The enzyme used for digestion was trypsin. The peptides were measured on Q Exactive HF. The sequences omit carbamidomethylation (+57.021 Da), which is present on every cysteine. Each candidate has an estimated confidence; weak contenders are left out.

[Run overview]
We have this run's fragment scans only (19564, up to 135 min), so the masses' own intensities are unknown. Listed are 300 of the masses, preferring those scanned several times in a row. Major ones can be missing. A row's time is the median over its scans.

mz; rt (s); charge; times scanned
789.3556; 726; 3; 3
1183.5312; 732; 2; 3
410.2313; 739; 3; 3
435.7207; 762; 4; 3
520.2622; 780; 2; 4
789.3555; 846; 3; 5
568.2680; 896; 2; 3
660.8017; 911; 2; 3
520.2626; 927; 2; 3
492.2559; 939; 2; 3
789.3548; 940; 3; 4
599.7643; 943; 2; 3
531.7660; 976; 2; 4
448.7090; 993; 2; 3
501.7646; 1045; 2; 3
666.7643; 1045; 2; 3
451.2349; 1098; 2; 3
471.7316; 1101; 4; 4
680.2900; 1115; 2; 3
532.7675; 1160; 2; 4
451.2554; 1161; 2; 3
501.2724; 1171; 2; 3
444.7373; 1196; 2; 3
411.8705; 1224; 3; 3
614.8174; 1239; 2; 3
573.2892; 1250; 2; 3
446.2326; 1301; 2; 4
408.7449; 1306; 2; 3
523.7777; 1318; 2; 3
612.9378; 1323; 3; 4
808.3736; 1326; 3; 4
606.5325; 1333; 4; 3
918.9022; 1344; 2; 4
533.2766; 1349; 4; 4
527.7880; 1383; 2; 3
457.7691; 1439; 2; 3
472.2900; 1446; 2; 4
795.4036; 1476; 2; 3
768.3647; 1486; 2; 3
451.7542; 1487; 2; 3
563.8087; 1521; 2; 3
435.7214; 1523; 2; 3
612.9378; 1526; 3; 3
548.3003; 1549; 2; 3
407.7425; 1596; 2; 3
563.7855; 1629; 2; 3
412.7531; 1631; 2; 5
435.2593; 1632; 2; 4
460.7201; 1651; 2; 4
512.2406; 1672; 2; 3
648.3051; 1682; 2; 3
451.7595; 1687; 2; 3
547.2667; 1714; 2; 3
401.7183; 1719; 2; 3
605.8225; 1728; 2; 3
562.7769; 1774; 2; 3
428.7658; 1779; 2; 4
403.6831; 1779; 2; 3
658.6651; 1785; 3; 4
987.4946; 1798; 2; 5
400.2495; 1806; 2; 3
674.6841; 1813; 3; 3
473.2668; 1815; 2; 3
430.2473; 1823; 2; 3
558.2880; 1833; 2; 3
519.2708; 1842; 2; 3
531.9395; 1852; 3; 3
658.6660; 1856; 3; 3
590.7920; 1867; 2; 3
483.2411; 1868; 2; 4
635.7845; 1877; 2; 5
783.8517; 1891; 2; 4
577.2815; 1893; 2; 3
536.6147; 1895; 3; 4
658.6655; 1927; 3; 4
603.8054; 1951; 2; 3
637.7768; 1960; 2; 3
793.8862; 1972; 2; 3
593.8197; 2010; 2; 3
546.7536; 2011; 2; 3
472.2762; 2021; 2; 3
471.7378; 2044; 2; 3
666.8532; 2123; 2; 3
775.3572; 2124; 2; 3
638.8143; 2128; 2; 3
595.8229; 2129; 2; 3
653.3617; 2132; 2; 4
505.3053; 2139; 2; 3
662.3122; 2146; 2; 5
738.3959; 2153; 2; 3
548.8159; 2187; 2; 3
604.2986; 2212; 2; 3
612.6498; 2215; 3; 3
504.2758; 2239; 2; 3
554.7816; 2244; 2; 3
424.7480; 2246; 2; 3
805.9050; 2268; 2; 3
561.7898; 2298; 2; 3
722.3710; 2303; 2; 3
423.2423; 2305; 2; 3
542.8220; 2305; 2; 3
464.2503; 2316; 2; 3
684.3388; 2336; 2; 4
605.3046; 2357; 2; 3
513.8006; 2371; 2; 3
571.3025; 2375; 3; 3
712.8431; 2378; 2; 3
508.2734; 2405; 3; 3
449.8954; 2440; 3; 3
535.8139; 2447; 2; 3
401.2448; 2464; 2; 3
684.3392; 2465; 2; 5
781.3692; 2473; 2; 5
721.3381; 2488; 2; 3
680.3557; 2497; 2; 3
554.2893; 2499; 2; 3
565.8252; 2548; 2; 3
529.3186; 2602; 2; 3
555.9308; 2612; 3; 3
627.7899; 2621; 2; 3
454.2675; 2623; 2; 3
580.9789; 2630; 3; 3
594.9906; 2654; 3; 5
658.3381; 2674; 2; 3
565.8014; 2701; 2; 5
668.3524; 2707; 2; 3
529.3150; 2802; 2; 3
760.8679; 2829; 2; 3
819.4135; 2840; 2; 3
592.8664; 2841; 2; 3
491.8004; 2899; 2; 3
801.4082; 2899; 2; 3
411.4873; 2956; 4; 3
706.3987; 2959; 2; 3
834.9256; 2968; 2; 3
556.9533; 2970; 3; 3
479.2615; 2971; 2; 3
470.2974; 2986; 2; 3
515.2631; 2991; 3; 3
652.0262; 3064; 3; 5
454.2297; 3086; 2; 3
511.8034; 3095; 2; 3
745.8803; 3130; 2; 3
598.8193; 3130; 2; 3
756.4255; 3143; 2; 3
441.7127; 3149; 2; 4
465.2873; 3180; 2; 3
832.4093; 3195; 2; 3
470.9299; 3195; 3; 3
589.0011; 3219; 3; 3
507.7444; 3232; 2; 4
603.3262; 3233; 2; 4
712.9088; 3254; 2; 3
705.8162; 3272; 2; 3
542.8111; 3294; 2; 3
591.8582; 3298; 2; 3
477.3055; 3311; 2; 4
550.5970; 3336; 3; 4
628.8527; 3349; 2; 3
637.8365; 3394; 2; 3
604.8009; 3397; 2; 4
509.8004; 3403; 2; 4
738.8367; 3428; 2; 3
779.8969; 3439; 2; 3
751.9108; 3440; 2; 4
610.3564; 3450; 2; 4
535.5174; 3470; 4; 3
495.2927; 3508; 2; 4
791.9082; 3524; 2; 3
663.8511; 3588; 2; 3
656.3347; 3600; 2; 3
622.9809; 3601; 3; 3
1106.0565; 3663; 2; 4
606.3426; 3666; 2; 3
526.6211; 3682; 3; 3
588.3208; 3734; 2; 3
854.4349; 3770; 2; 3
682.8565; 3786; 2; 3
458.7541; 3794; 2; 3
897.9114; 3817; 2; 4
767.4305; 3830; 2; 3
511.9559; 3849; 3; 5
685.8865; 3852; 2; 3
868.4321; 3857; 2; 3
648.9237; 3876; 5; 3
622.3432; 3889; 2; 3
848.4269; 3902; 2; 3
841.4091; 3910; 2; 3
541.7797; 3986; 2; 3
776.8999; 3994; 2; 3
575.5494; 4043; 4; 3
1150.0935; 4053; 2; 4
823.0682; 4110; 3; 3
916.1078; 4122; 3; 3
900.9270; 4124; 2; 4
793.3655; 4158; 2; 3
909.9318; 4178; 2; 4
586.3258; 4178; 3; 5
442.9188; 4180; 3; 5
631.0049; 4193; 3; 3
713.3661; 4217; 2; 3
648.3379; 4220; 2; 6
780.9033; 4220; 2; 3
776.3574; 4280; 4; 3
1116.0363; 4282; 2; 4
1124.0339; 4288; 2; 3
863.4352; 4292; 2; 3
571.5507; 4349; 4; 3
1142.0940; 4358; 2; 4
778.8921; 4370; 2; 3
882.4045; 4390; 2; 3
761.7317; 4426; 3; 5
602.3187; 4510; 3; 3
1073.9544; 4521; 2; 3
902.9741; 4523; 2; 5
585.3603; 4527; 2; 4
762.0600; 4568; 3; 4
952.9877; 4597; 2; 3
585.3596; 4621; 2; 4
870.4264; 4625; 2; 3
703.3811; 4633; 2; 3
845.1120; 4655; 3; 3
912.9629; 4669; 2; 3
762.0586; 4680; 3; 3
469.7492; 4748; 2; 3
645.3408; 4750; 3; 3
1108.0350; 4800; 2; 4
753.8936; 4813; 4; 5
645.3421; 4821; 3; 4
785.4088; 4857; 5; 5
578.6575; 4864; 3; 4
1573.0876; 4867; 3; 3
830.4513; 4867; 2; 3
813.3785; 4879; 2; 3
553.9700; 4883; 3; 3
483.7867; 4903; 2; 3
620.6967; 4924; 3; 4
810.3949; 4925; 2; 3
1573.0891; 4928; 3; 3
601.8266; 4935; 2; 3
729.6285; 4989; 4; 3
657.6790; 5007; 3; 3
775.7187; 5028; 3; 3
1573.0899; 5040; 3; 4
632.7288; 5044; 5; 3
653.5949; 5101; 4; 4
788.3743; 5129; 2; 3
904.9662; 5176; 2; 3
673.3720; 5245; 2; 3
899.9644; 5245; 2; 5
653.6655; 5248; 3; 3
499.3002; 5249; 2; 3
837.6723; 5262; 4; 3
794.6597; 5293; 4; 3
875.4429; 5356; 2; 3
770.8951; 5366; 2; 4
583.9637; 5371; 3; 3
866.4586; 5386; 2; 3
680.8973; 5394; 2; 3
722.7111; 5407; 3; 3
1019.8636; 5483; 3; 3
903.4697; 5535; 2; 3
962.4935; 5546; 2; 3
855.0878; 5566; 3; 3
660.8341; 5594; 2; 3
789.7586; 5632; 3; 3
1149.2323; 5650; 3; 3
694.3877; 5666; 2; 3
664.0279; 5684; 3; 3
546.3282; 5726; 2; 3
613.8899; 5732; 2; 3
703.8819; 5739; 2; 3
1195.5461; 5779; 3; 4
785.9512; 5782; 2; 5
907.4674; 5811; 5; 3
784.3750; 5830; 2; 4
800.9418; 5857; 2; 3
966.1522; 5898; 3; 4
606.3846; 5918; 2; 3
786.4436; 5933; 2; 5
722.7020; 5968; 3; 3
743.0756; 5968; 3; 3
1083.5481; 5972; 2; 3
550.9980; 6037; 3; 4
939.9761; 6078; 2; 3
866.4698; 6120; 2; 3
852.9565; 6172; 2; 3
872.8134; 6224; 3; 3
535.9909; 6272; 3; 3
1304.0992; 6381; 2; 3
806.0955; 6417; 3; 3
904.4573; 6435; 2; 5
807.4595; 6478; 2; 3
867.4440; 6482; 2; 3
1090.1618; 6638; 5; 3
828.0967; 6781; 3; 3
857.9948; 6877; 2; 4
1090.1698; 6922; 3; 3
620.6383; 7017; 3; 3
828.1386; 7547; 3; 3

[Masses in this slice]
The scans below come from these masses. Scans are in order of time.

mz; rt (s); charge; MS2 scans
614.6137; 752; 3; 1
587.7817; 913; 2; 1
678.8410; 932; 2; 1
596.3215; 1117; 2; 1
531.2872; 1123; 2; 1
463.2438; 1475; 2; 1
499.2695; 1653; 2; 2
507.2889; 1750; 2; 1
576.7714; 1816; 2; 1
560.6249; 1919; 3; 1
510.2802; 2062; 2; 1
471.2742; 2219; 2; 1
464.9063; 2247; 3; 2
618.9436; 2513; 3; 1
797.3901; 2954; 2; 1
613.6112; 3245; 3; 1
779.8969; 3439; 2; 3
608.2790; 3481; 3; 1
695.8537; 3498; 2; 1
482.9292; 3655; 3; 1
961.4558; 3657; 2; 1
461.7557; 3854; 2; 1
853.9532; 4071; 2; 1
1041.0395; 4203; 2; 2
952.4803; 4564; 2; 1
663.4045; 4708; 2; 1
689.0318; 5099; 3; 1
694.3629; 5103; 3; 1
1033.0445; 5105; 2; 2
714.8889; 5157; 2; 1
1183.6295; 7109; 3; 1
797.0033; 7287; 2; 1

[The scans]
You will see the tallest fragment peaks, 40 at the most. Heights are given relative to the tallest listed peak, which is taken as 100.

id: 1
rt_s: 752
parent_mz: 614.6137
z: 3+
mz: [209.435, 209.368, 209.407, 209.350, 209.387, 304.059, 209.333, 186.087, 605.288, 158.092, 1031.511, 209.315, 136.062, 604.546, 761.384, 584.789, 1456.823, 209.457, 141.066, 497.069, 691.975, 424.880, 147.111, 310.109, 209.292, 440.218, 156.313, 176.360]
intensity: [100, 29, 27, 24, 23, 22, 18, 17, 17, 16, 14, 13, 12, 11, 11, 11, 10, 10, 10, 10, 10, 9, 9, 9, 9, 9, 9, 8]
Candidate peptides:
* NAEEETHGVNGVANGTDK (confidence 90%)
Ion assignments: 147.111 (y1) | 605.288 (y6) | 761.384 (y8) | 1031.511 (y11) | 584.789 (y12^2+) | 186.087 (b2) | 158.092 (a2)

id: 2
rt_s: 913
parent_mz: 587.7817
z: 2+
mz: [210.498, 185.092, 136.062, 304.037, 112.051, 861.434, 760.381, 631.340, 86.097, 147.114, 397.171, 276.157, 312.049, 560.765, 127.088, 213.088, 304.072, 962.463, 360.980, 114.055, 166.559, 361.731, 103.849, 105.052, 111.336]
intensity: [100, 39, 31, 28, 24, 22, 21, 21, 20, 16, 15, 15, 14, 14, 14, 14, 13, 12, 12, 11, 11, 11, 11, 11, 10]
Candidate peptides:
* DPTTEANAVEK (confidence 99%)
Ion assignments: 147.114 (y1) | 276.157 (y2) | 631.340 (y6) | 760.381 (y7) | 861.434 (y8) | 213.088 (b2) | 397.171 (b4-H2O) | 185.092 (a2)

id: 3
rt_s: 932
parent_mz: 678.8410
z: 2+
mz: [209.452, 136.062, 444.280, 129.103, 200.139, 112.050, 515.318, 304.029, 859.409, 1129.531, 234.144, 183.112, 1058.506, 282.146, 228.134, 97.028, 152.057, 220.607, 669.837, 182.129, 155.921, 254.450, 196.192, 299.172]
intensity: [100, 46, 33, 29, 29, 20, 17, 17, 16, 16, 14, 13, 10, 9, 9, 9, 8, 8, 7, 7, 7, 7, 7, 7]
Candidate peptides:
* QVAAQNDDAPLSK (confidence 99%)
Ion assignments: 234.144 (y2) | 444.280 (y4) | 515.318 (y5) | 859.409 (y8) | 1058.506 (y10) | 1129.531 (y11) | 228.134 (b2) | 299.172 (b3) | 129.103 (y1-H2O) | 282.146 (b3-NH3) | 200.139 (a2) | 669.837 (p-H2O^2+)

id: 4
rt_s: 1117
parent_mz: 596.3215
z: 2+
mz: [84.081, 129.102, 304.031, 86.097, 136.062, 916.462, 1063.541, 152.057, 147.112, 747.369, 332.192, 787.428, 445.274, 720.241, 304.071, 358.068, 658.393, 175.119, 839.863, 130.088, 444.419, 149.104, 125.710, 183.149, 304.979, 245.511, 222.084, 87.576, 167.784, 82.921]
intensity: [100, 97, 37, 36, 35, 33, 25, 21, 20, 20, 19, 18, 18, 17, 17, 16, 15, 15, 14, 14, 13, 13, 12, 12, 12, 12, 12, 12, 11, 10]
Candidate peptides:
* KFEEAAALNAK (confidence 99%)
Ion assignments: 147.112 (y1) | 332.192 (y3) | 445.274 (y4) | 658.393 (y7) | 787.428 (y8) | 916.462 (y9) | 1063.541 (y10) | 747.369 (b7) | 129.102 (y1-H2O) | 130.088 (y1-NH3) | 84.081 (imm K-NH3) | 86.097 (imm L/I)

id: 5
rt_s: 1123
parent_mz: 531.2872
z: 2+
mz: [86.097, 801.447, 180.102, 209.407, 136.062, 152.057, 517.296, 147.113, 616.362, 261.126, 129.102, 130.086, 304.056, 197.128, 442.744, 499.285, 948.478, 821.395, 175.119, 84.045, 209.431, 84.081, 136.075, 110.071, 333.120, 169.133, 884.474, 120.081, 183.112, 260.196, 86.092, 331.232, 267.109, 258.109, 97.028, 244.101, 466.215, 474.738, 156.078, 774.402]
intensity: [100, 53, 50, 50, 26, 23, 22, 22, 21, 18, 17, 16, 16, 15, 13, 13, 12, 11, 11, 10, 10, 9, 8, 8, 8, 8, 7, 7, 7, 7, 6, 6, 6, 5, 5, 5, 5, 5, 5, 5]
Candidate peptides:
* IM[Oxidation]GQVGEAIK (confidence 99%)
Ion assignments: 147.113 (y1) | 260.196 (y2) | 331.232 (y3) | 517.296 (y5) | 616.362 (y6) | 801.447 (y8) | 948.478 (y9) | 474.738 (y9^2+) | 261.126 (b2) | 129.102 (y1-H2O) | 130.086 (y1-NH3) | 499.285 (y5-H2O) | 442.744 (y9-CH4SO^2+) | 197.128 (b2-CH4SO) | 258.109 (int. GEA) | 333.120 (int. M[Oxidation]GQ) | 84.045 (imm E-H2O) | 84.081 (imm K-NH3) | 86.097 (imm L/I)

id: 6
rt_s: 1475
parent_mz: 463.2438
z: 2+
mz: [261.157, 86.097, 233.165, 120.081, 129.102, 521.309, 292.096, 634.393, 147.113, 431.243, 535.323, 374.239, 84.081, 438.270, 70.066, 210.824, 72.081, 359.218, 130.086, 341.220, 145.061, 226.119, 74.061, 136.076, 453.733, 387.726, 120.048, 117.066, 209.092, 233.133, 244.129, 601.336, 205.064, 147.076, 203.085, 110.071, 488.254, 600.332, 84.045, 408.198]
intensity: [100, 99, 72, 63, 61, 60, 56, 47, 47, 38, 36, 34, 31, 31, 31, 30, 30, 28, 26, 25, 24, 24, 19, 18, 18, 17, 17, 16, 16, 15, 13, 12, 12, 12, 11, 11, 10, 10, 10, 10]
Candidate peptides:
* SGM[Oxidation]IFINK (confidence 99%)
Ion assignments: 147.113 (y1) | 261.157 (y2) | 374.239 (y3) | 521.309 (y4) | 634.393 (y5) | 145.061 (b2) | 292.096 (b3) | 129.102 (y1-H2O) | 130.086 (y1-NH3) | 244.129 (y2-NH3) | 488.254 (b5-CH4SO) | 601.336 (b6-CH4SO) | 117.066 (a2) | 431.243 (p-CH4SO^2+) | 205.064 (int. GM[Oxidation]) | 408.198 (int. M[Oxidation]IF) | 84.081 (imm K-NH3) | 86.097 (imm L/I) | 120.081 (imm F)

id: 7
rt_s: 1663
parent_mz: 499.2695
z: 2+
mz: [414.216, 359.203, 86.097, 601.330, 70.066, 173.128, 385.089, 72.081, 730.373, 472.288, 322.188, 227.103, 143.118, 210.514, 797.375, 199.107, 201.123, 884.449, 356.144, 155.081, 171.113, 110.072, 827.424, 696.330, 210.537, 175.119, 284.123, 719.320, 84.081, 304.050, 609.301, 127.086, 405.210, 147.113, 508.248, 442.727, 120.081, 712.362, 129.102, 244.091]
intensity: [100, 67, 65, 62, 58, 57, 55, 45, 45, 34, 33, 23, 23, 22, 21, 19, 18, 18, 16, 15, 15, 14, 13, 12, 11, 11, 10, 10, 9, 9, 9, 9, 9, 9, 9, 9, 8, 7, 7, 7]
Candidate peptides:
* LGPEEIPSR (confidence 99%)
Ion assignments: 175.119 (y1) | 359.203 (y3) | 472.288 (y4) | 601.330 (y5) | 730.373 (y6) | 827.424 (y7) | 414.216 (y7^2+) | 884.449 (y8) | 442.727 (y8^2+) | 171.113 (b2) | 712.362 (y6-H2O) | 405.210 (y7-H2O^2+) | 143.118 (a2) | 127.086 (int. GP-CO) | 155.081 (int. GP) | 199.107 (int. PE-CO) | 227.103 (int. PE) | 284.123 (int. GPE) | 356.144 (int. PEE) | 70.066 (imm P) | 86.097 (imm L/I)
Likely interfering peptide: SLTSTADFR, charge 2, m/z 499.25; its peaks: 201.123 (b2) | 322.188 (y2) | 508.248 (y4) | 609.301 (y5) | 696.330 (y6) | 797.375 (y7)

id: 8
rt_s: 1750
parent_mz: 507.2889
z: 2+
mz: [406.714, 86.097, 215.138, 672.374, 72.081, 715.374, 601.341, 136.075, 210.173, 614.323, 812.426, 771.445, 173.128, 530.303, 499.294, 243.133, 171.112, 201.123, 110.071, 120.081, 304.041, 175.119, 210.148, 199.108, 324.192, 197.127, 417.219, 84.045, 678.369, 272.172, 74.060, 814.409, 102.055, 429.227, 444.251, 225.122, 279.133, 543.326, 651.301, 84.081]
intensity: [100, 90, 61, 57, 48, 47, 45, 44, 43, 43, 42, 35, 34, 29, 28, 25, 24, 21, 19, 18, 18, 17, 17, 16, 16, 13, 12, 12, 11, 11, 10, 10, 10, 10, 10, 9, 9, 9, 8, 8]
Candidate peptides:
* EIVAALQNR (confidence 99%)
Ion assignments: 175.119 (y1) | 417.219 (y3) | 530.303 (y4) | 601.341 (y5) | 672.374 (y6) | 771.445 (y7) | 243.133 (b2) | 225.122 (b2-H2O) | 324.192 (b3-H2O) | 102.055 (a1) | 215.138 (a2) | 171.112 (int. VA) | 72.081 (imm V) | 84.045 (imm E-H2O) | 86.097 (imm L/I)
Likely interfering peptide: LSPTDNLPR, charge 2, m/z 506.77; its peaks: 201.123 (b2) | 272.172 (y2) | 499.294 (y4) | 614.323 (y5) | 715.374 (y6) | 812.426 (y7)

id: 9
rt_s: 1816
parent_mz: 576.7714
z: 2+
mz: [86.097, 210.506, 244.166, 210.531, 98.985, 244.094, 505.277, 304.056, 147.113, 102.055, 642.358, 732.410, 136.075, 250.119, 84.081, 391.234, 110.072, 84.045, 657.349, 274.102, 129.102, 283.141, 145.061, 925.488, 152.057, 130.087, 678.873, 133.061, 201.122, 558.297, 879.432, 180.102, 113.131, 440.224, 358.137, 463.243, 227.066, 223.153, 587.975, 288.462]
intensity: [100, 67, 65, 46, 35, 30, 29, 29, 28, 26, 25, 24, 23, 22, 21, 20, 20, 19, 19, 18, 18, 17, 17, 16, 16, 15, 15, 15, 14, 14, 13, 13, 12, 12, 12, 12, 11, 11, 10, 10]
Candidate peptides:
* SGEM[Oxidation]NLNFPK (confidence 99%)
Ion assignments: 147.113 (y1) | 244.166 (y2) | 391.234 (y3) | 505.277 (y4) | 732.410 (y6) | 879.432 (y7) | 440.224 (y7^2+) | 145.061 (b2) | 274.102 (b3) | 129.102 (y1-H2O) | 130.087 (y1-NH3) | 84.045 (imm E-H2O) | 84.081 (imm K-NH3) | 86.097 (imm L/I) | 102.055 (imm E)

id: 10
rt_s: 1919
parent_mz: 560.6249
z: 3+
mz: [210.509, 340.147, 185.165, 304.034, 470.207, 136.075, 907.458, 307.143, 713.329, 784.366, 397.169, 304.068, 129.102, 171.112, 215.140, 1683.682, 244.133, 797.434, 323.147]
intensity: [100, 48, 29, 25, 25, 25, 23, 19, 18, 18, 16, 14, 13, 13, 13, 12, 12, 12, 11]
Candidate peptides:
* IVANHYVVASGVYCK (confidence 90%)
Ion assignments: 307.143 (y2) | 470.207 (y3) | 713.329 (y6) | 784.366 (y7) | 797.434 (b7) | 129.102 (y1-H2O) | 185.165 (a2) | 323.147 (int. ANH) | 136.075 (imm Y)

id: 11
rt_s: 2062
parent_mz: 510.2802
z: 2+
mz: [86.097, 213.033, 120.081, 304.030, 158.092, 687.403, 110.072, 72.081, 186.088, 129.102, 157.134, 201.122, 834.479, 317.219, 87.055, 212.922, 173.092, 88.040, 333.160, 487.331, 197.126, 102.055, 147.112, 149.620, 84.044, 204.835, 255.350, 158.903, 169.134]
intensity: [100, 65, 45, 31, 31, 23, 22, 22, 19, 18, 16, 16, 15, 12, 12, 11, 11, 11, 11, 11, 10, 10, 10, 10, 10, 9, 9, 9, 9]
Candidate peptides:
* NAFAEGIVAK (confidence 99%)
Ion assignments: 147.112 (y1) | 317.219 (y3) | 487.331 (y5) | 687.403 (y7) | 834.479 (y8) | 186.088 (b2) | 333.160 (b3) | 129.102 (y1-H2O) | 201.122 (y2-NH3) | 87.055 (a1) | 158.092 (a2) | 72.081 (imm V) | 84.044 (imm E-H2O) | 86.097 (imm L/I) | 102.055 (imm E) | 120.081 (imm F)

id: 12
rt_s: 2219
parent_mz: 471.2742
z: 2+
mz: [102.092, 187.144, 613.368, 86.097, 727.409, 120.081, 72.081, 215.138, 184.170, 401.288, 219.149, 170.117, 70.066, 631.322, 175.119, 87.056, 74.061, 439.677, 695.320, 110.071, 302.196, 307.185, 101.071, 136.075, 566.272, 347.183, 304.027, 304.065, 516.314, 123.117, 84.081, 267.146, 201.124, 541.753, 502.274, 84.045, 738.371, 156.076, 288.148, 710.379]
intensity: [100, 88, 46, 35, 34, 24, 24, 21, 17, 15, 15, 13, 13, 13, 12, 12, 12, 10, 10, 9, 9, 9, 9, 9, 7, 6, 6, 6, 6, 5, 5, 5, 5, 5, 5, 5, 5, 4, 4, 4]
Candidate peptides:
* TINPDLLR (confidence 50%)
* TINDPLLR (confidence 25%)
* something else (confidence 25%)
The peaks leave doubt about the order of one residue pair.
Ion assignments under the best match: 175.119 (y1) | 401.288 (y3) | 516.314 (y4) | 613.368 (y5) | 307.185 (y5^2+) | 727.409 (y6) | 215.138 (b2) | 710.379 (y6-NH3) | 74.061 (a1) | 187.144 (a2) | 70.066 (imm P) | 86.097 (imm L/I) | 87.056 (imm N)

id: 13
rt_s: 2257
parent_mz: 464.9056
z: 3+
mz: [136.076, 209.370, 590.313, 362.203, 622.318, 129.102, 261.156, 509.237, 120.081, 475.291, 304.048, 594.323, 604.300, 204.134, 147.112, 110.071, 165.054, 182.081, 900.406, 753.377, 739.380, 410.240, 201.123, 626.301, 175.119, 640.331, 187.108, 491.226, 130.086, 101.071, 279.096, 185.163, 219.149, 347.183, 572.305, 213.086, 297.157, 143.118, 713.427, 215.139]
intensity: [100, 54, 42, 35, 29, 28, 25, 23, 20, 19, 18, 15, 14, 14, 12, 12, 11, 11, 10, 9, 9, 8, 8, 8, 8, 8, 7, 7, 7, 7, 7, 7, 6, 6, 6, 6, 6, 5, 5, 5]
Candidate peptides:
* EGKPDLYDLTGGK (confidence 99%)
Ion assignments: 147.112 (y1) | 204.134 (y2) | 261.156 (y3) | 362.203 (y4) | 475.291 (y5) | 590.313 (y6) | 753.377 (y7) | 640.331 (b6) | 129.102 (y1-H2O) | 130.086 (y1-NH3) | 187.108 (y2-NH3) | 572.305 (y6-H2O) | 297.157 (b3-H2O) | 509.237 (b5-H2O) | 622.318 (b6-H2O) | 900.406 (b8-H2O) | 213.086 (int. PD) | 215.139 (int. LT) | 279.096 (int. YD) | 136.076 (imm Y)

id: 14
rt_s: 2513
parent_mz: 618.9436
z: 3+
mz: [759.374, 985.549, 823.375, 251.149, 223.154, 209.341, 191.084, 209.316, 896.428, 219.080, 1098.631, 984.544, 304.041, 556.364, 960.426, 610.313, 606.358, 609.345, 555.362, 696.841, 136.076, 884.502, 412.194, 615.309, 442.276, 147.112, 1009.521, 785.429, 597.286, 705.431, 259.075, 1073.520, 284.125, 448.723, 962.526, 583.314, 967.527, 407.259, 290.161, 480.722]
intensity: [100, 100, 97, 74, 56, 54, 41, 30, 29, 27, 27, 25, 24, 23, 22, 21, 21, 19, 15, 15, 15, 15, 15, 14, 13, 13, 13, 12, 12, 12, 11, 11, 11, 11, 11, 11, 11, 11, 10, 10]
Candidate peptides:
* M[Oxidation]AEDYGVLHPEGM[Oxidation]AFR (confidence 90%)
Ion assignments: 597.286 (y5) | 823.375 (y7) | 412.194 (y7^2+) | 480.722 (y8^2+) | 1073.520 (y9) | 615.309 (y11^2+) | 696.841 (y12^2+) | 219.080 (b2) | 759.374 (y7-CH4SO) | 448.723 (y8-CH4SO^2+) | 1009.521 (y9-CH4SO) | 284.125 (b3-CH4SO) | 191.084 (a2) | 136.076 (imm Y)

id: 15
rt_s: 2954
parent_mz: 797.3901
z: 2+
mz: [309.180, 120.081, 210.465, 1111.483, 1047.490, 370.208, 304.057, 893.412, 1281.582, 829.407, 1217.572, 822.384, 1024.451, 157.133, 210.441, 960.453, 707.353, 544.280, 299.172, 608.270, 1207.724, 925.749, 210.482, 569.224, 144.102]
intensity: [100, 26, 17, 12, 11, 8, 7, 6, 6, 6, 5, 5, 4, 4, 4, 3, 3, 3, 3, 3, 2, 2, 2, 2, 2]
Candidate peptides:
* ALQGLSMADVNM[Oxidation]TAR (confidence 99%)
Ion assignments: 608.270 (y5) | 707.353 (y6) | 822.384 (y7) | 893.412 (y8) | 1024.451 (y9) | 1111.483 (y10) | 1281.582 (y12) | 370.208 (b4) | 544.280 (y5-CH4SO) | 960.453 (y9-CH4SO) | 1047.490 (y10-CH4SO) | 157.133 (a2) | 299.172 (int. LQG)

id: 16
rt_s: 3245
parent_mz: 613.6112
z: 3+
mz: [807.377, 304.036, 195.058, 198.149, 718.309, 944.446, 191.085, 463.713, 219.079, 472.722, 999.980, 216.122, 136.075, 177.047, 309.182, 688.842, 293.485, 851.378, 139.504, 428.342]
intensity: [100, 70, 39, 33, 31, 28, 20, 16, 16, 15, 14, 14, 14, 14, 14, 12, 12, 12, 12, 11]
Relative to scan 14, this peptide measures about 16.00 Da lighter. Shared peaks include scan 14's b2. Moved by the same mass, divided by the ion's charge: scan 14's y7 to 807.377, y8^2+ to 472.722, y12^2+ to 688.842.
Candidate peptides:
* M[Oxidation]AEDYGVLHPEGMAFR (confidence 90%)
Ion assignments: 807.377 (y7) | 944.446 (y8) | 472.722 (y8^2+) | 688.842 (y12^2+) | 219.079 (b2) | 463.713 (y8-H2O^2+) | 191.085 (a2) | 136.075 (imm Y)

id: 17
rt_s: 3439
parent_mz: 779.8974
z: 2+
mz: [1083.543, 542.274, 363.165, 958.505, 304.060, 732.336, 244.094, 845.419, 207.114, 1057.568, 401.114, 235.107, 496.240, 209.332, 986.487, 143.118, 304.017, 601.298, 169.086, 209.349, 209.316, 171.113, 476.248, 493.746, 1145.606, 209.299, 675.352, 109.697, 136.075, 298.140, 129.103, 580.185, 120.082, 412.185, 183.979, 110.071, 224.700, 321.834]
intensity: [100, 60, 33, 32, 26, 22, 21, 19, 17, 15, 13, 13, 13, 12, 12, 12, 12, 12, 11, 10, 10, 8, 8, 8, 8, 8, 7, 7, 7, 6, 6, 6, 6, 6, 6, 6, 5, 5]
Candidate peptides:
* SFQLPPNAVEDSVR (confidence 90%)
Ion assignments: 986.487 (y9) | 493.746 (y9^2+) | 542.274 (y10^2+) | 235.107 (b2) | 363.165 (b3) | 476.248 (b4) | 1083.543 (b10) | 207.114 (a2) | 143.118 (int. AV-CO) | 171.113 (int. AV) | 120.082 (imm F)

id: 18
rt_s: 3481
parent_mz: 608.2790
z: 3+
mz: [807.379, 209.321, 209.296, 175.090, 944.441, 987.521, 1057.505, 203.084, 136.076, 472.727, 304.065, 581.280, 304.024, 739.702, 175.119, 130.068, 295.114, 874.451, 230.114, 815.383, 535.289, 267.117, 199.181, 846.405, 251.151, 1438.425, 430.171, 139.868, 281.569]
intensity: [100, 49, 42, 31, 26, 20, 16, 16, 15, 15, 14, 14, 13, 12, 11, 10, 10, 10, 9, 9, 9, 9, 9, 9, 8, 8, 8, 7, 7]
Relative to scan 16, this peptide measures about 16.00 Da lighter. Shared peaks include that scan's y7, y8 and y8^2+. Moved by the same mass: scan 16's b2 to 203.084.
Candidate peptides:
* MAEDYGVLHPEGMAFR (confidence 90%)
Ion assignments: 175.119 (y1) | 581.280 (y5) | 807.379 (y7) | 944.441 (y8) | 472.727 (y8^2+) | 1057.505 (y9) | 846.405 (y15^2+) | 203.084 (b2) | 175.090 (a2) | 251.151 (int. LH) | 136.076 (imm Y)

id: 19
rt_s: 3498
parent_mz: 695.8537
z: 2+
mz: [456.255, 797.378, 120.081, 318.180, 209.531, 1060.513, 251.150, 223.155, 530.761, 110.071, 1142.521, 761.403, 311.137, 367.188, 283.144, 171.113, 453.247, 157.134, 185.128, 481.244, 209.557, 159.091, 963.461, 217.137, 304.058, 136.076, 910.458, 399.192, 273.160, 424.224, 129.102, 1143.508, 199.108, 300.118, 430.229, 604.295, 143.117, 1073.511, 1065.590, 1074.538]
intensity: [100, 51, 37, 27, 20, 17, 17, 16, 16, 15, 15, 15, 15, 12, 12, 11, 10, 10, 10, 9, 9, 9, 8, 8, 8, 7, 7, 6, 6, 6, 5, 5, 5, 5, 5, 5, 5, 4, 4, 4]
Candidate peptides:
* AVFYIPEDPPSR (confidence 90%)
Ion assignments: 456.255 (y4) | 797.378 (y7) | 399.192 (y7^2+) | 910.458 (y8) | 1073.511 (y9) | 171.113 (b2) | 318.180 (b3) | 481.244 (b4) | 143.117 (a2) | 453.247 (a4) | 283.144 (int. FY-CO) | 311.137 (int. FY) | 424.224 (int. FYI) | 120.081 (imm F) | 136.076 (imm Y)

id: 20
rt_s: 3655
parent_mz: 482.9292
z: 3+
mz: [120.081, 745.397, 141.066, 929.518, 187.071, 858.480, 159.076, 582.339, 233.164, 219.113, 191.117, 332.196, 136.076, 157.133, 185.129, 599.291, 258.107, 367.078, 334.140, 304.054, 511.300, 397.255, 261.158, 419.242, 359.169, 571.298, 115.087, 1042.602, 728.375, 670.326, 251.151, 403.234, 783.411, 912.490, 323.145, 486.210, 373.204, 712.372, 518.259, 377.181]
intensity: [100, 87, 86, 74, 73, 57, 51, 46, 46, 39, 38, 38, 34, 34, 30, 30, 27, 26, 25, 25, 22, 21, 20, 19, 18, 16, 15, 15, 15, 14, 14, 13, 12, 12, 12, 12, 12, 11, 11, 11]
Candidate peptides:
* ADAFIALYANHLK (confidence 99%)
Ion assignments: 397.255 (y3) | 511.300 (y4) | 582.339 (y5) | 745.397 (y6) | 373.204 (y6^2+) | 858.480 (y7) | 929.518 (y8) | 1042.602 (y9) | 187.071 (b2) | 258.107 (b3) | 518.259 (b5) | 728.375 (y6-NH3) | 912.490 (y8-NH3) | 159.076 (a2) | 157.133 (int. IA-CO) | 185.129 (int. IA) | 191.117 (int. AF-CO) | 219.113 (int. AF) | 233.164 (int. FI-CO) | 251.151 (int. HL) | 261.158 (int. FI) | 323.145 (int. ANH) | 332.196 (int. AFI) | 334.140 (int. DAF) | 403.234 (int. AFIA) | 486.210 (int. YANH) | 120.081 (imm F) | 136.076 (imm Y)

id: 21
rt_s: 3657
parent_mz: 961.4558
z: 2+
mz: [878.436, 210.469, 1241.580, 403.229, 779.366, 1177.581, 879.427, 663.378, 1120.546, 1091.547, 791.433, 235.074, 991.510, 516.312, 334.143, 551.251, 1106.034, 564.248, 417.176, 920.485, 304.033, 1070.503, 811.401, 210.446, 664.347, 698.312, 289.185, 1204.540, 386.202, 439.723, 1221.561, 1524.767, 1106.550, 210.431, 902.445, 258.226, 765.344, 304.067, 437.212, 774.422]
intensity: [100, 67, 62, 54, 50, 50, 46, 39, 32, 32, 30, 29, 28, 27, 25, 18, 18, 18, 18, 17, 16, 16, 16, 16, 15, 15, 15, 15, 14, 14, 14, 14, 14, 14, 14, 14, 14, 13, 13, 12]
Candidate peptides:
* M[Oxidation]SVTFVGNSTAIQEM[Oxidation]FK (confidence 90%)
Ion assignments: 698.312 (y5) | 811.401 (y6) | 1241.580 (y11) | 235.074 (b2) | 334.143 (b3) | 1177.581 (y11-CH4SO) | 1524.767 (y14-CH4SO) | 879.427 (y16-NH3^2+) | 417.176 (b4-H2O) | 564.248 (b5-H2O)

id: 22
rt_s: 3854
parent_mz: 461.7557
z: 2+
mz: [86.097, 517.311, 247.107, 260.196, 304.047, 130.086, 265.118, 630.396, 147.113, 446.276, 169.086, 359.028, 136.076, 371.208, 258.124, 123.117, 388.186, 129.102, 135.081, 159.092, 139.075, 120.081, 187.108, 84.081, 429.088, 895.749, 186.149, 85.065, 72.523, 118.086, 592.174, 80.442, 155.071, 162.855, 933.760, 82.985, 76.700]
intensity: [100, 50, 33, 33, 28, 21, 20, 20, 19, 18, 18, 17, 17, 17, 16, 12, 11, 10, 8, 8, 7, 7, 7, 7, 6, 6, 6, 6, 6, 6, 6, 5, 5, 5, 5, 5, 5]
Candidate peptides:
* EYLAWLK (confidence 99%)
Ion assignments: 147.113 (y1) | 260.196 (y2) | 446.276 (y3) | 517.311 (y4) | 630.396 (y5) | 129.102 (y1-H2O) | 130.086 (y1-NH3) | 388.186 (b3-H2O) | 265.118 (a2) | 258.124 (int. AW) | 371.208 (int. LAW) | 84.081 (imm K-NH3) | 86.097 (imm L/I) | 136.076 (imm Y) | 159.092 (imm W)

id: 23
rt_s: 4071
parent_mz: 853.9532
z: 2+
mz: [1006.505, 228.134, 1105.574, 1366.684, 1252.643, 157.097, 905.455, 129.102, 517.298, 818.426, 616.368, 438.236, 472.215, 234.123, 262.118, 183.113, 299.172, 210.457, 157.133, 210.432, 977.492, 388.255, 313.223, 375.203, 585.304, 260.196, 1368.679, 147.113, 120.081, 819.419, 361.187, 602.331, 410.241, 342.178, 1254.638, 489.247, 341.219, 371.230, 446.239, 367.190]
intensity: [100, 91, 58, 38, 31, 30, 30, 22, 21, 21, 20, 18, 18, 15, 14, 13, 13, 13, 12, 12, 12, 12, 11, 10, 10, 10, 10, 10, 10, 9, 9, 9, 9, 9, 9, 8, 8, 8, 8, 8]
Candidate peptides:
* GVAINFVTSSDVEQLK (confidence 99%)
Ion assignments: 147.113 (y1) | 260.196 (y2) | 388.255 (y3) | 517.298 (y4) | 616.368 (y5) | 818.426 (y7) | 905.455 (y8) | 1006.505 (y9) | 1105.574 (y10) | 1252.643 (y11) | 1366.684 (y12) | 157.097 (b2) | 228.134 (b3) | 341.219 (b4) | 602.331 (b6) | 371.230 (y3-NH3) | 438.236 (b5-NH3) | 585.304 (b6-NH3) | 129.102 (a2) | 313.223 (a4) | 234.123 (int. NF-CO) | 262.118 (int. NF) | 299.172 (int. AIN) | 361.187 (int. NFV) | 375.203 (int. INF) | 446.239 (int. AINF) | 120.081 (imm F)

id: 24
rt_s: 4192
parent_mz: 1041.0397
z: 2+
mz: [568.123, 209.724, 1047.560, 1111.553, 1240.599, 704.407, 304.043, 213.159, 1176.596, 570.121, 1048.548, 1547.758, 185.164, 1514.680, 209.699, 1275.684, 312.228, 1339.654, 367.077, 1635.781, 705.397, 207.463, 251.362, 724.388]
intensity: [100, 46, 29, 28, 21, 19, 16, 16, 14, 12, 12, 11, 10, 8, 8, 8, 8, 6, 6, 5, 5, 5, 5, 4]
Candidate peptides:
* LVVASGNTVEPYM[Oxidation]PTLFAR (confidence 90%)
Ion assignments: 704.407 (y6) | 1111.553 (y9) | 1240.599 (y10) | 1339.654 (y11) | 213.159 (b2) | 312.228 (b3) | 1047.560 (y9-CH4SO) | 1176.596 (y10-CH4SO) | 724.388 (b8-H2O) | 185.164 (a2)

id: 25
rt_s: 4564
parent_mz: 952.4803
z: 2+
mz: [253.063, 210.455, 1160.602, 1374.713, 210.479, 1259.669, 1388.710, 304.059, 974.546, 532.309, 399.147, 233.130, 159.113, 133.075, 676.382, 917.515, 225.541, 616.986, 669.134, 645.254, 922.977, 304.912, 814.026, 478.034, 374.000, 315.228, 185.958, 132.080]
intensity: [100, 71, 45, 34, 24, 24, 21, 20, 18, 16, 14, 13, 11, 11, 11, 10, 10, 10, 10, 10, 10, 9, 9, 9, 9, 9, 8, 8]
Candidate peptides:
* DDVSVEVGEGQLFISGPR (confidence 90%)
Ion assignments: 676.382 (y6) | 917.515 (y8) | 974.546 (y9) | 1160.602 (y11) | 1259.669 (y12) | 1388.710 (y13) | 399.147 (b4-H2O)

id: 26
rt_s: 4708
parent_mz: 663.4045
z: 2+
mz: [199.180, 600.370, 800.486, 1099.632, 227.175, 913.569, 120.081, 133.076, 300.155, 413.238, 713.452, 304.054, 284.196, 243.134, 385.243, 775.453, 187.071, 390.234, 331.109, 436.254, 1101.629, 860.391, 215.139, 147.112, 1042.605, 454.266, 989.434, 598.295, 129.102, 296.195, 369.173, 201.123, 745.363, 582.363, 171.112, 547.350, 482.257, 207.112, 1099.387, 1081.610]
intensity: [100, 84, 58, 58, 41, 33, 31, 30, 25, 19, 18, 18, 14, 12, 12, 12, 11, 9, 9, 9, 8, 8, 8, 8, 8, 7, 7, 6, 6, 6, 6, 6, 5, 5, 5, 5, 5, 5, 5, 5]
Candidate peptides:
* LLGEISLPLGSVK (confidence 99%)
Ion assignments: 147.112 (y1) | 390.234 (y4) | 600.370 (y6) | 713.452 (y7) | 800.486 (y8) | 913.569 (y9) | 1042.605 (y10) | 1099.632 (y11) | 227.175 (b2) | 284.196 (b3) | 413.238 (b4) | 129.102 (y1-H2O) | 582.363 (y6-H2O) | 1081.610 (y11-H2O) | 199.180 (a2) | 385.243 (a4) | 171.112 (int. LG) | 187.071 (int. GE) | 201.123 (int. IS) | 215.139 (int. EI-CO) | 243.134 (int. EI) | 300.155 (int. LGE) | 454.266 (int. PLGSV)
Likely interfering peptide: FVDHVFDEQVIDSLTVK, charge 3, m/z 664.34; its peaks: 598.295 (b5) | 745.363 (b6) | 775.453 (y7) | 860.391 (b7) | 989.434 (b8)

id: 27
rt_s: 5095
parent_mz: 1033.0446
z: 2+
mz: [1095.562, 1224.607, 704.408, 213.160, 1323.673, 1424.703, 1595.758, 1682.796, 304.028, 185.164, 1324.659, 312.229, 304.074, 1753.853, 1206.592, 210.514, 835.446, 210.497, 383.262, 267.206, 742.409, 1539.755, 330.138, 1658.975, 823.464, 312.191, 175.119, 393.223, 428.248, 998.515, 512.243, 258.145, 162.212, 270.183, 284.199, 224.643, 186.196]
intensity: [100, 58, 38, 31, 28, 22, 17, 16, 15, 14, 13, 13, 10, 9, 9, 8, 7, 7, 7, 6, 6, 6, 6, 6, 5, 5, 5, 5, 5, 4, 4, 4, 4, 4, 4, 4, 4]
Relative to scan 24, the neutral mass is about 15.99 Da lighter. Shared peaks include that scan's b2, b3 and y6. Shifted by that mass: scan 24's y9 to 1095.562, y10 to 1224.607, y11 to 1323.673.
Candidate peptides:
* LVVASGNTVEPYMPTLFAR (confidence 99%)
Ion assignments: 175.119 (y1) | 393.223 (y3) | 704.408 (y6) | 835.446 (y7) | 998.515 (y8) | 1095.562 (y9) | 1224.607 (y10) | 1323.673 (y11) | 1424.703 (y12) | 1682.796 (y15) | 1753.853 (y16) | 213.160 (b2) | 312.229 (b3) | 383.262 (b4) | 742.409 (b8) | 1206.592 (y10-H2O) | 823.464 (b9-H2O) | 185.164 (a2) | 258.145 (int. VAS) | 312.191 (int. PTL) | 330.138 (int. ASGN)

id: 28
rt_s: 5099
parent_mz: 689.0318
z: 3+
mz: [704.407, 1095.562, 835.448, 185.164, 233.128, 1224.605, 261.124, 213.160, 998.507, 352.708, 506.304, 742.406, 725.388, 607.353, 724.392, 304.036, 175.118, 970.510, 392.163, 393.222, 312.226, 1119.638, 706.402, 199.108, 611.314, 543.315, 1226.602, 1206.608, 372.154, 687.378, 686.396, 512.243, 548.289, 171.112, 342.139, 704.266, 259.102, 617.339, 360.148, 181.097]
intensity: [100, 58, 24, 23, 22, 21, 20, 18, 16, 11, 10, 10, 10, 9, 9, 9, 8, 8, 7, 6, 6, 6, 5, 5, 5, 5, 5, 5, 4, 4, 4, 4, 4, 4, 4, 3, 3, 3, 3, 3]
Same neutral mass as scan 27, at another charge and at about the same time. The peaks in common include that scan's b8, y1, y3, y6, y7, y8, y9 and y10.
Candidate peptides:
* LVVASGNTVEPYMPTLFAR (confidence 99%)
Ion assignments: 175.118 (y1) | 393.222 (y3) | 506.304 (y4) | 607.353 (y5) | 704.407 (y6) | 352.708 (y6^2+) | 835.448 (y7) | 998.507 (y8) | 1095.562 (y9) | 548.289 (y9^2+) | 1224.605 (y10) | 213.160 (b2) | 312.226 (b3) | 742.406 (b8) | 970.510 (b10) | 686.396 (y6-H2O) | 687.378 (y6-NH3) | 1206.608 (y10-H2O) | 724.392 (b8-H2O) | 725.388 (b8-NH3) | 185.164 (a2) | 171.112 (int. VA) | 181.097 (int. PT-H2O) | 199.108 (int. PT) | 233.128 (int. PY-CO) | 259.102 (int. SGN) | 261.124 (int. PY) | 360.148 (int. SGNT) | 392.163 (int. PYM)

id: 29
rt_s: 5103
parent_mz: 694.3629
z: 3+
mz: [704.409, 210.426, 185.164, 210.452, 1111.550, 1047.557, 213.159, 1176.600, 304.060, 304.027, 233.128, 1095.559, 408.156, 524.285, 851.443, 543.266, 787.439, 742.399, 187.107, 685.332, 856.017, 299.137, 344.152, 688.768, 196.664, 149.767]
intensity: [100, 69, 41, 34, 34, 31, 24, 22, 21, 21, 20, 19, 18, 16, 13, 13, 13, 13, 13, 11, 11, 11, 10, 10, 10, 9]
The same neutral mass as scan 24, at another charge, but 15 min later. Shared peaks include that scan's b2, y6 and y9.
Candidate peptides:
* LVVASGNTVEPYM[Oxidation]PTLFAR (confidence 90%)
Ion assignments: 704.409 (y6) | 851.443 (y7) | 1111.550 (y9) | 213.159 (b2) | 787.439 (y7-CH4SO) | 1047.557 (y9-CH4SO) | 1176.600 (y10-CH4SO) | 185.164 (a2) | 408.156 (int. PYM[Oxidation])

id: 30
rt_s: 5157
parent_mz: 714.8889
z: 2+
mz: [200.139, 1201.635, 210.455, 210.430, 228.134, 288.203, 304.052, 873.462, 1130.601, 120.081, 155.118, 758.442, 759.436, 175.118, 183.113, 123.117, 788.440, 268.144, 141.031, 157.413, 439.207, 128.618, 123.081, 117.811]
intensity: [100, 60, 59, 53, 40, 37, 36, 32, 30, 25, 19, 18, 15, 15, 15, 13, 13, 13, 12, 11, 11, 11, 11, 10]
Candidate peptides:
* NIAGTVDLLEDLR (confidence 99%)
Ion assignments: 175.118 (y1) | 288.203 (y2) | 758.442 (y6) | 873.462 (y7) | 1130.601 (y10) | 1201.635 (y11) | 228.134 (b2) | 200.139 (a2)

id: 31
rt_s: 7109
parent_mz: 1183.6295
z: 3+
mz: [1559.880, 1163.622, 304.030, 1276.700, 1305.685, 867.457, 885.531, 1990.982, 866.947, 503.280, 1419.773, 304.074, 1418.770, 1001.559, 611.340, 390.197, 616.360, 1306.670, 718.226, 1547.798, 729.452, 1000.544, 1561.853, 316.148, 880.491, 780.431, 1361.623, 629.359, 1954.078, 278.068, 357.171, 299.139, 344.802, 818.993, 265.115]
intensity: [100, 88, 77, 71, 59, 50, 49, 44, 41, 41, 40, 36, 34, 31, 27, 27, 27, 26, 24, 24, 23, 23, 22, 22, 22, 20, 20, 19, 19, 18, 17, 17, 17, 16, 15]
Candidate peptides:
* DTVLTVLHPDTIIENAADAPSVLYDGVLILDAGK (confidence 90%)
Ion assignments: 390.197 (y4) | 503.280 (y5) | 616.360 (y6) | 729.452 (y7) | 885.531 (y9) | 1000.544 (y10) | 1163.622 (y11) | 1276.700 (y12) | 1559.880 (y15) | 780.431 (y15^2+) | 316.148 (b3) | 629.359 (b6) | 1305.685 (b12) | 1418.770 (b13) | 1547.798 (b14) | 866.947 (b16^2+) | 611.340 (b6-H2O) | 357.171 (int. IEN) | 867.457 (b16^2+ iso1) | 1419.773 (b13 iso1)

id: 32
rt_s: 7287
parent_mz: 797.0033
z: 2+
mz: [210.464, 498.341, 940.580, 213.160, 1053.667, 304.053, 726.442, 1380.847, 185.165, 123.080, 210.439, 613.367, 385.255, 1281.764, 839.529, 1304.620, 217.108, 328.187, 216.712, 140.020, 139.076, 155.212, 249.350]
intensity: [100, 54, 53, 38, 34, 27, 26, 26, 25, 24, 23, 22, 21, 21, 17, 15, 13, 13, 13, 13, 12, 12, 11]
Candidate peptides:
* LVVDLLTLLDLPLR (confidence 99%)
Ion assignments: 385.255 (y3) | 498.341 (y4) | 613.367 (y5) | 726.442 (y6) | 839.529 (y7) | 940.580 (y8) | 1053.667 (y9) | 1281.764 (y11) | 1380.847 (y12) | 213.160 (b2) | 185.165 (a2) | 328.187 (int. VDL)

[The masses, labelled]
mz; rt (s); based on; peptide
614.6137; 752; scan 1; NAEEETHGVNGVANGTDK
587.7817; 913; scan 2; DPTTEANAVEK
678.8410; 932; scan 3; QVAAQNDDAPLSK
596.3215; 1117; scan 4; KFEEAAALNAK
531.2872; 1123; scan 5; IM[Oxidation]GQVGEAIK
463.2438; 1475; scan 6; SGM[Oxidation]IFINK
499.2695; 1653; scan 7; LGPEEIPSR
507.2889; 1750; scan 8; EIVAALQNR
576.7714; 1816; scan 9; SGEM[Oxidation]NLNFPK
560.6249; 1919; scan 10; IVANHYVVASGVYCK
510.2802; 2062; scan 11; NAFAEGIVAK
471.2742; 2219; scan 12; TINPDLLR (uncertain)
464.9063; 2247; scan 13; EGKPDLYDLTGGK
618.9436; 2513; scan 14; M[Oxidation]AEDYGVLHPEGM[Oxidation]AFR
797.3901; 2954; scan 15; ALQGLSMADVNM[Oxidation]TAR
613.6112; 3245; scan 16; M[Oxidation]AEDYGVLHPEGMAFR
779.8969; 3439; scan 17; SFQLPPNAVEDSVR
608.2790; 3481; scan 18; MAEDYGVLHPEGMAFR
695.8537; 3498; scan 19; AVFYIPEDPPSR
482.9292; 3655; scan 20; ADAFIALYANHLK
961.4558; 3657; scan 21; M[Oxidation]SVTFVGNSTAIQEM[Oxidation]FK
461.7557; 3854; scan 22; EYLAWLK
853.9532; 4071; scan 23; GVAINFVTSSDVEQLK
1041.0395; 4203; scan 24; LVVASGNTVEPYM[Oxidation]PTLFAR
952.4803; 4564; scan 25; DDVSVEVGEGQLFISGPR
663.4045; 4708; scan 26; LLGEISLPLGSVK
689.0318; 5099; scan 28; LVVASGNTVEPYMPTLFAR
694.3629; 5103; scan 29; LVVASGNTVEPYM[Oxidation]PTLFAR
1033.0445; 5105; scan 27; LVVASGNTVEPYMPTLFAR
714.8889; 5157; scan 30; NIAGTVDLLEDLR
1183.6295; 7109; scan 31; DTVLTVLHPDTIIENAADAPSVLYDGVLILDAGK
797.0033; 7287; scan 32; LVVDLLTLLDLPLR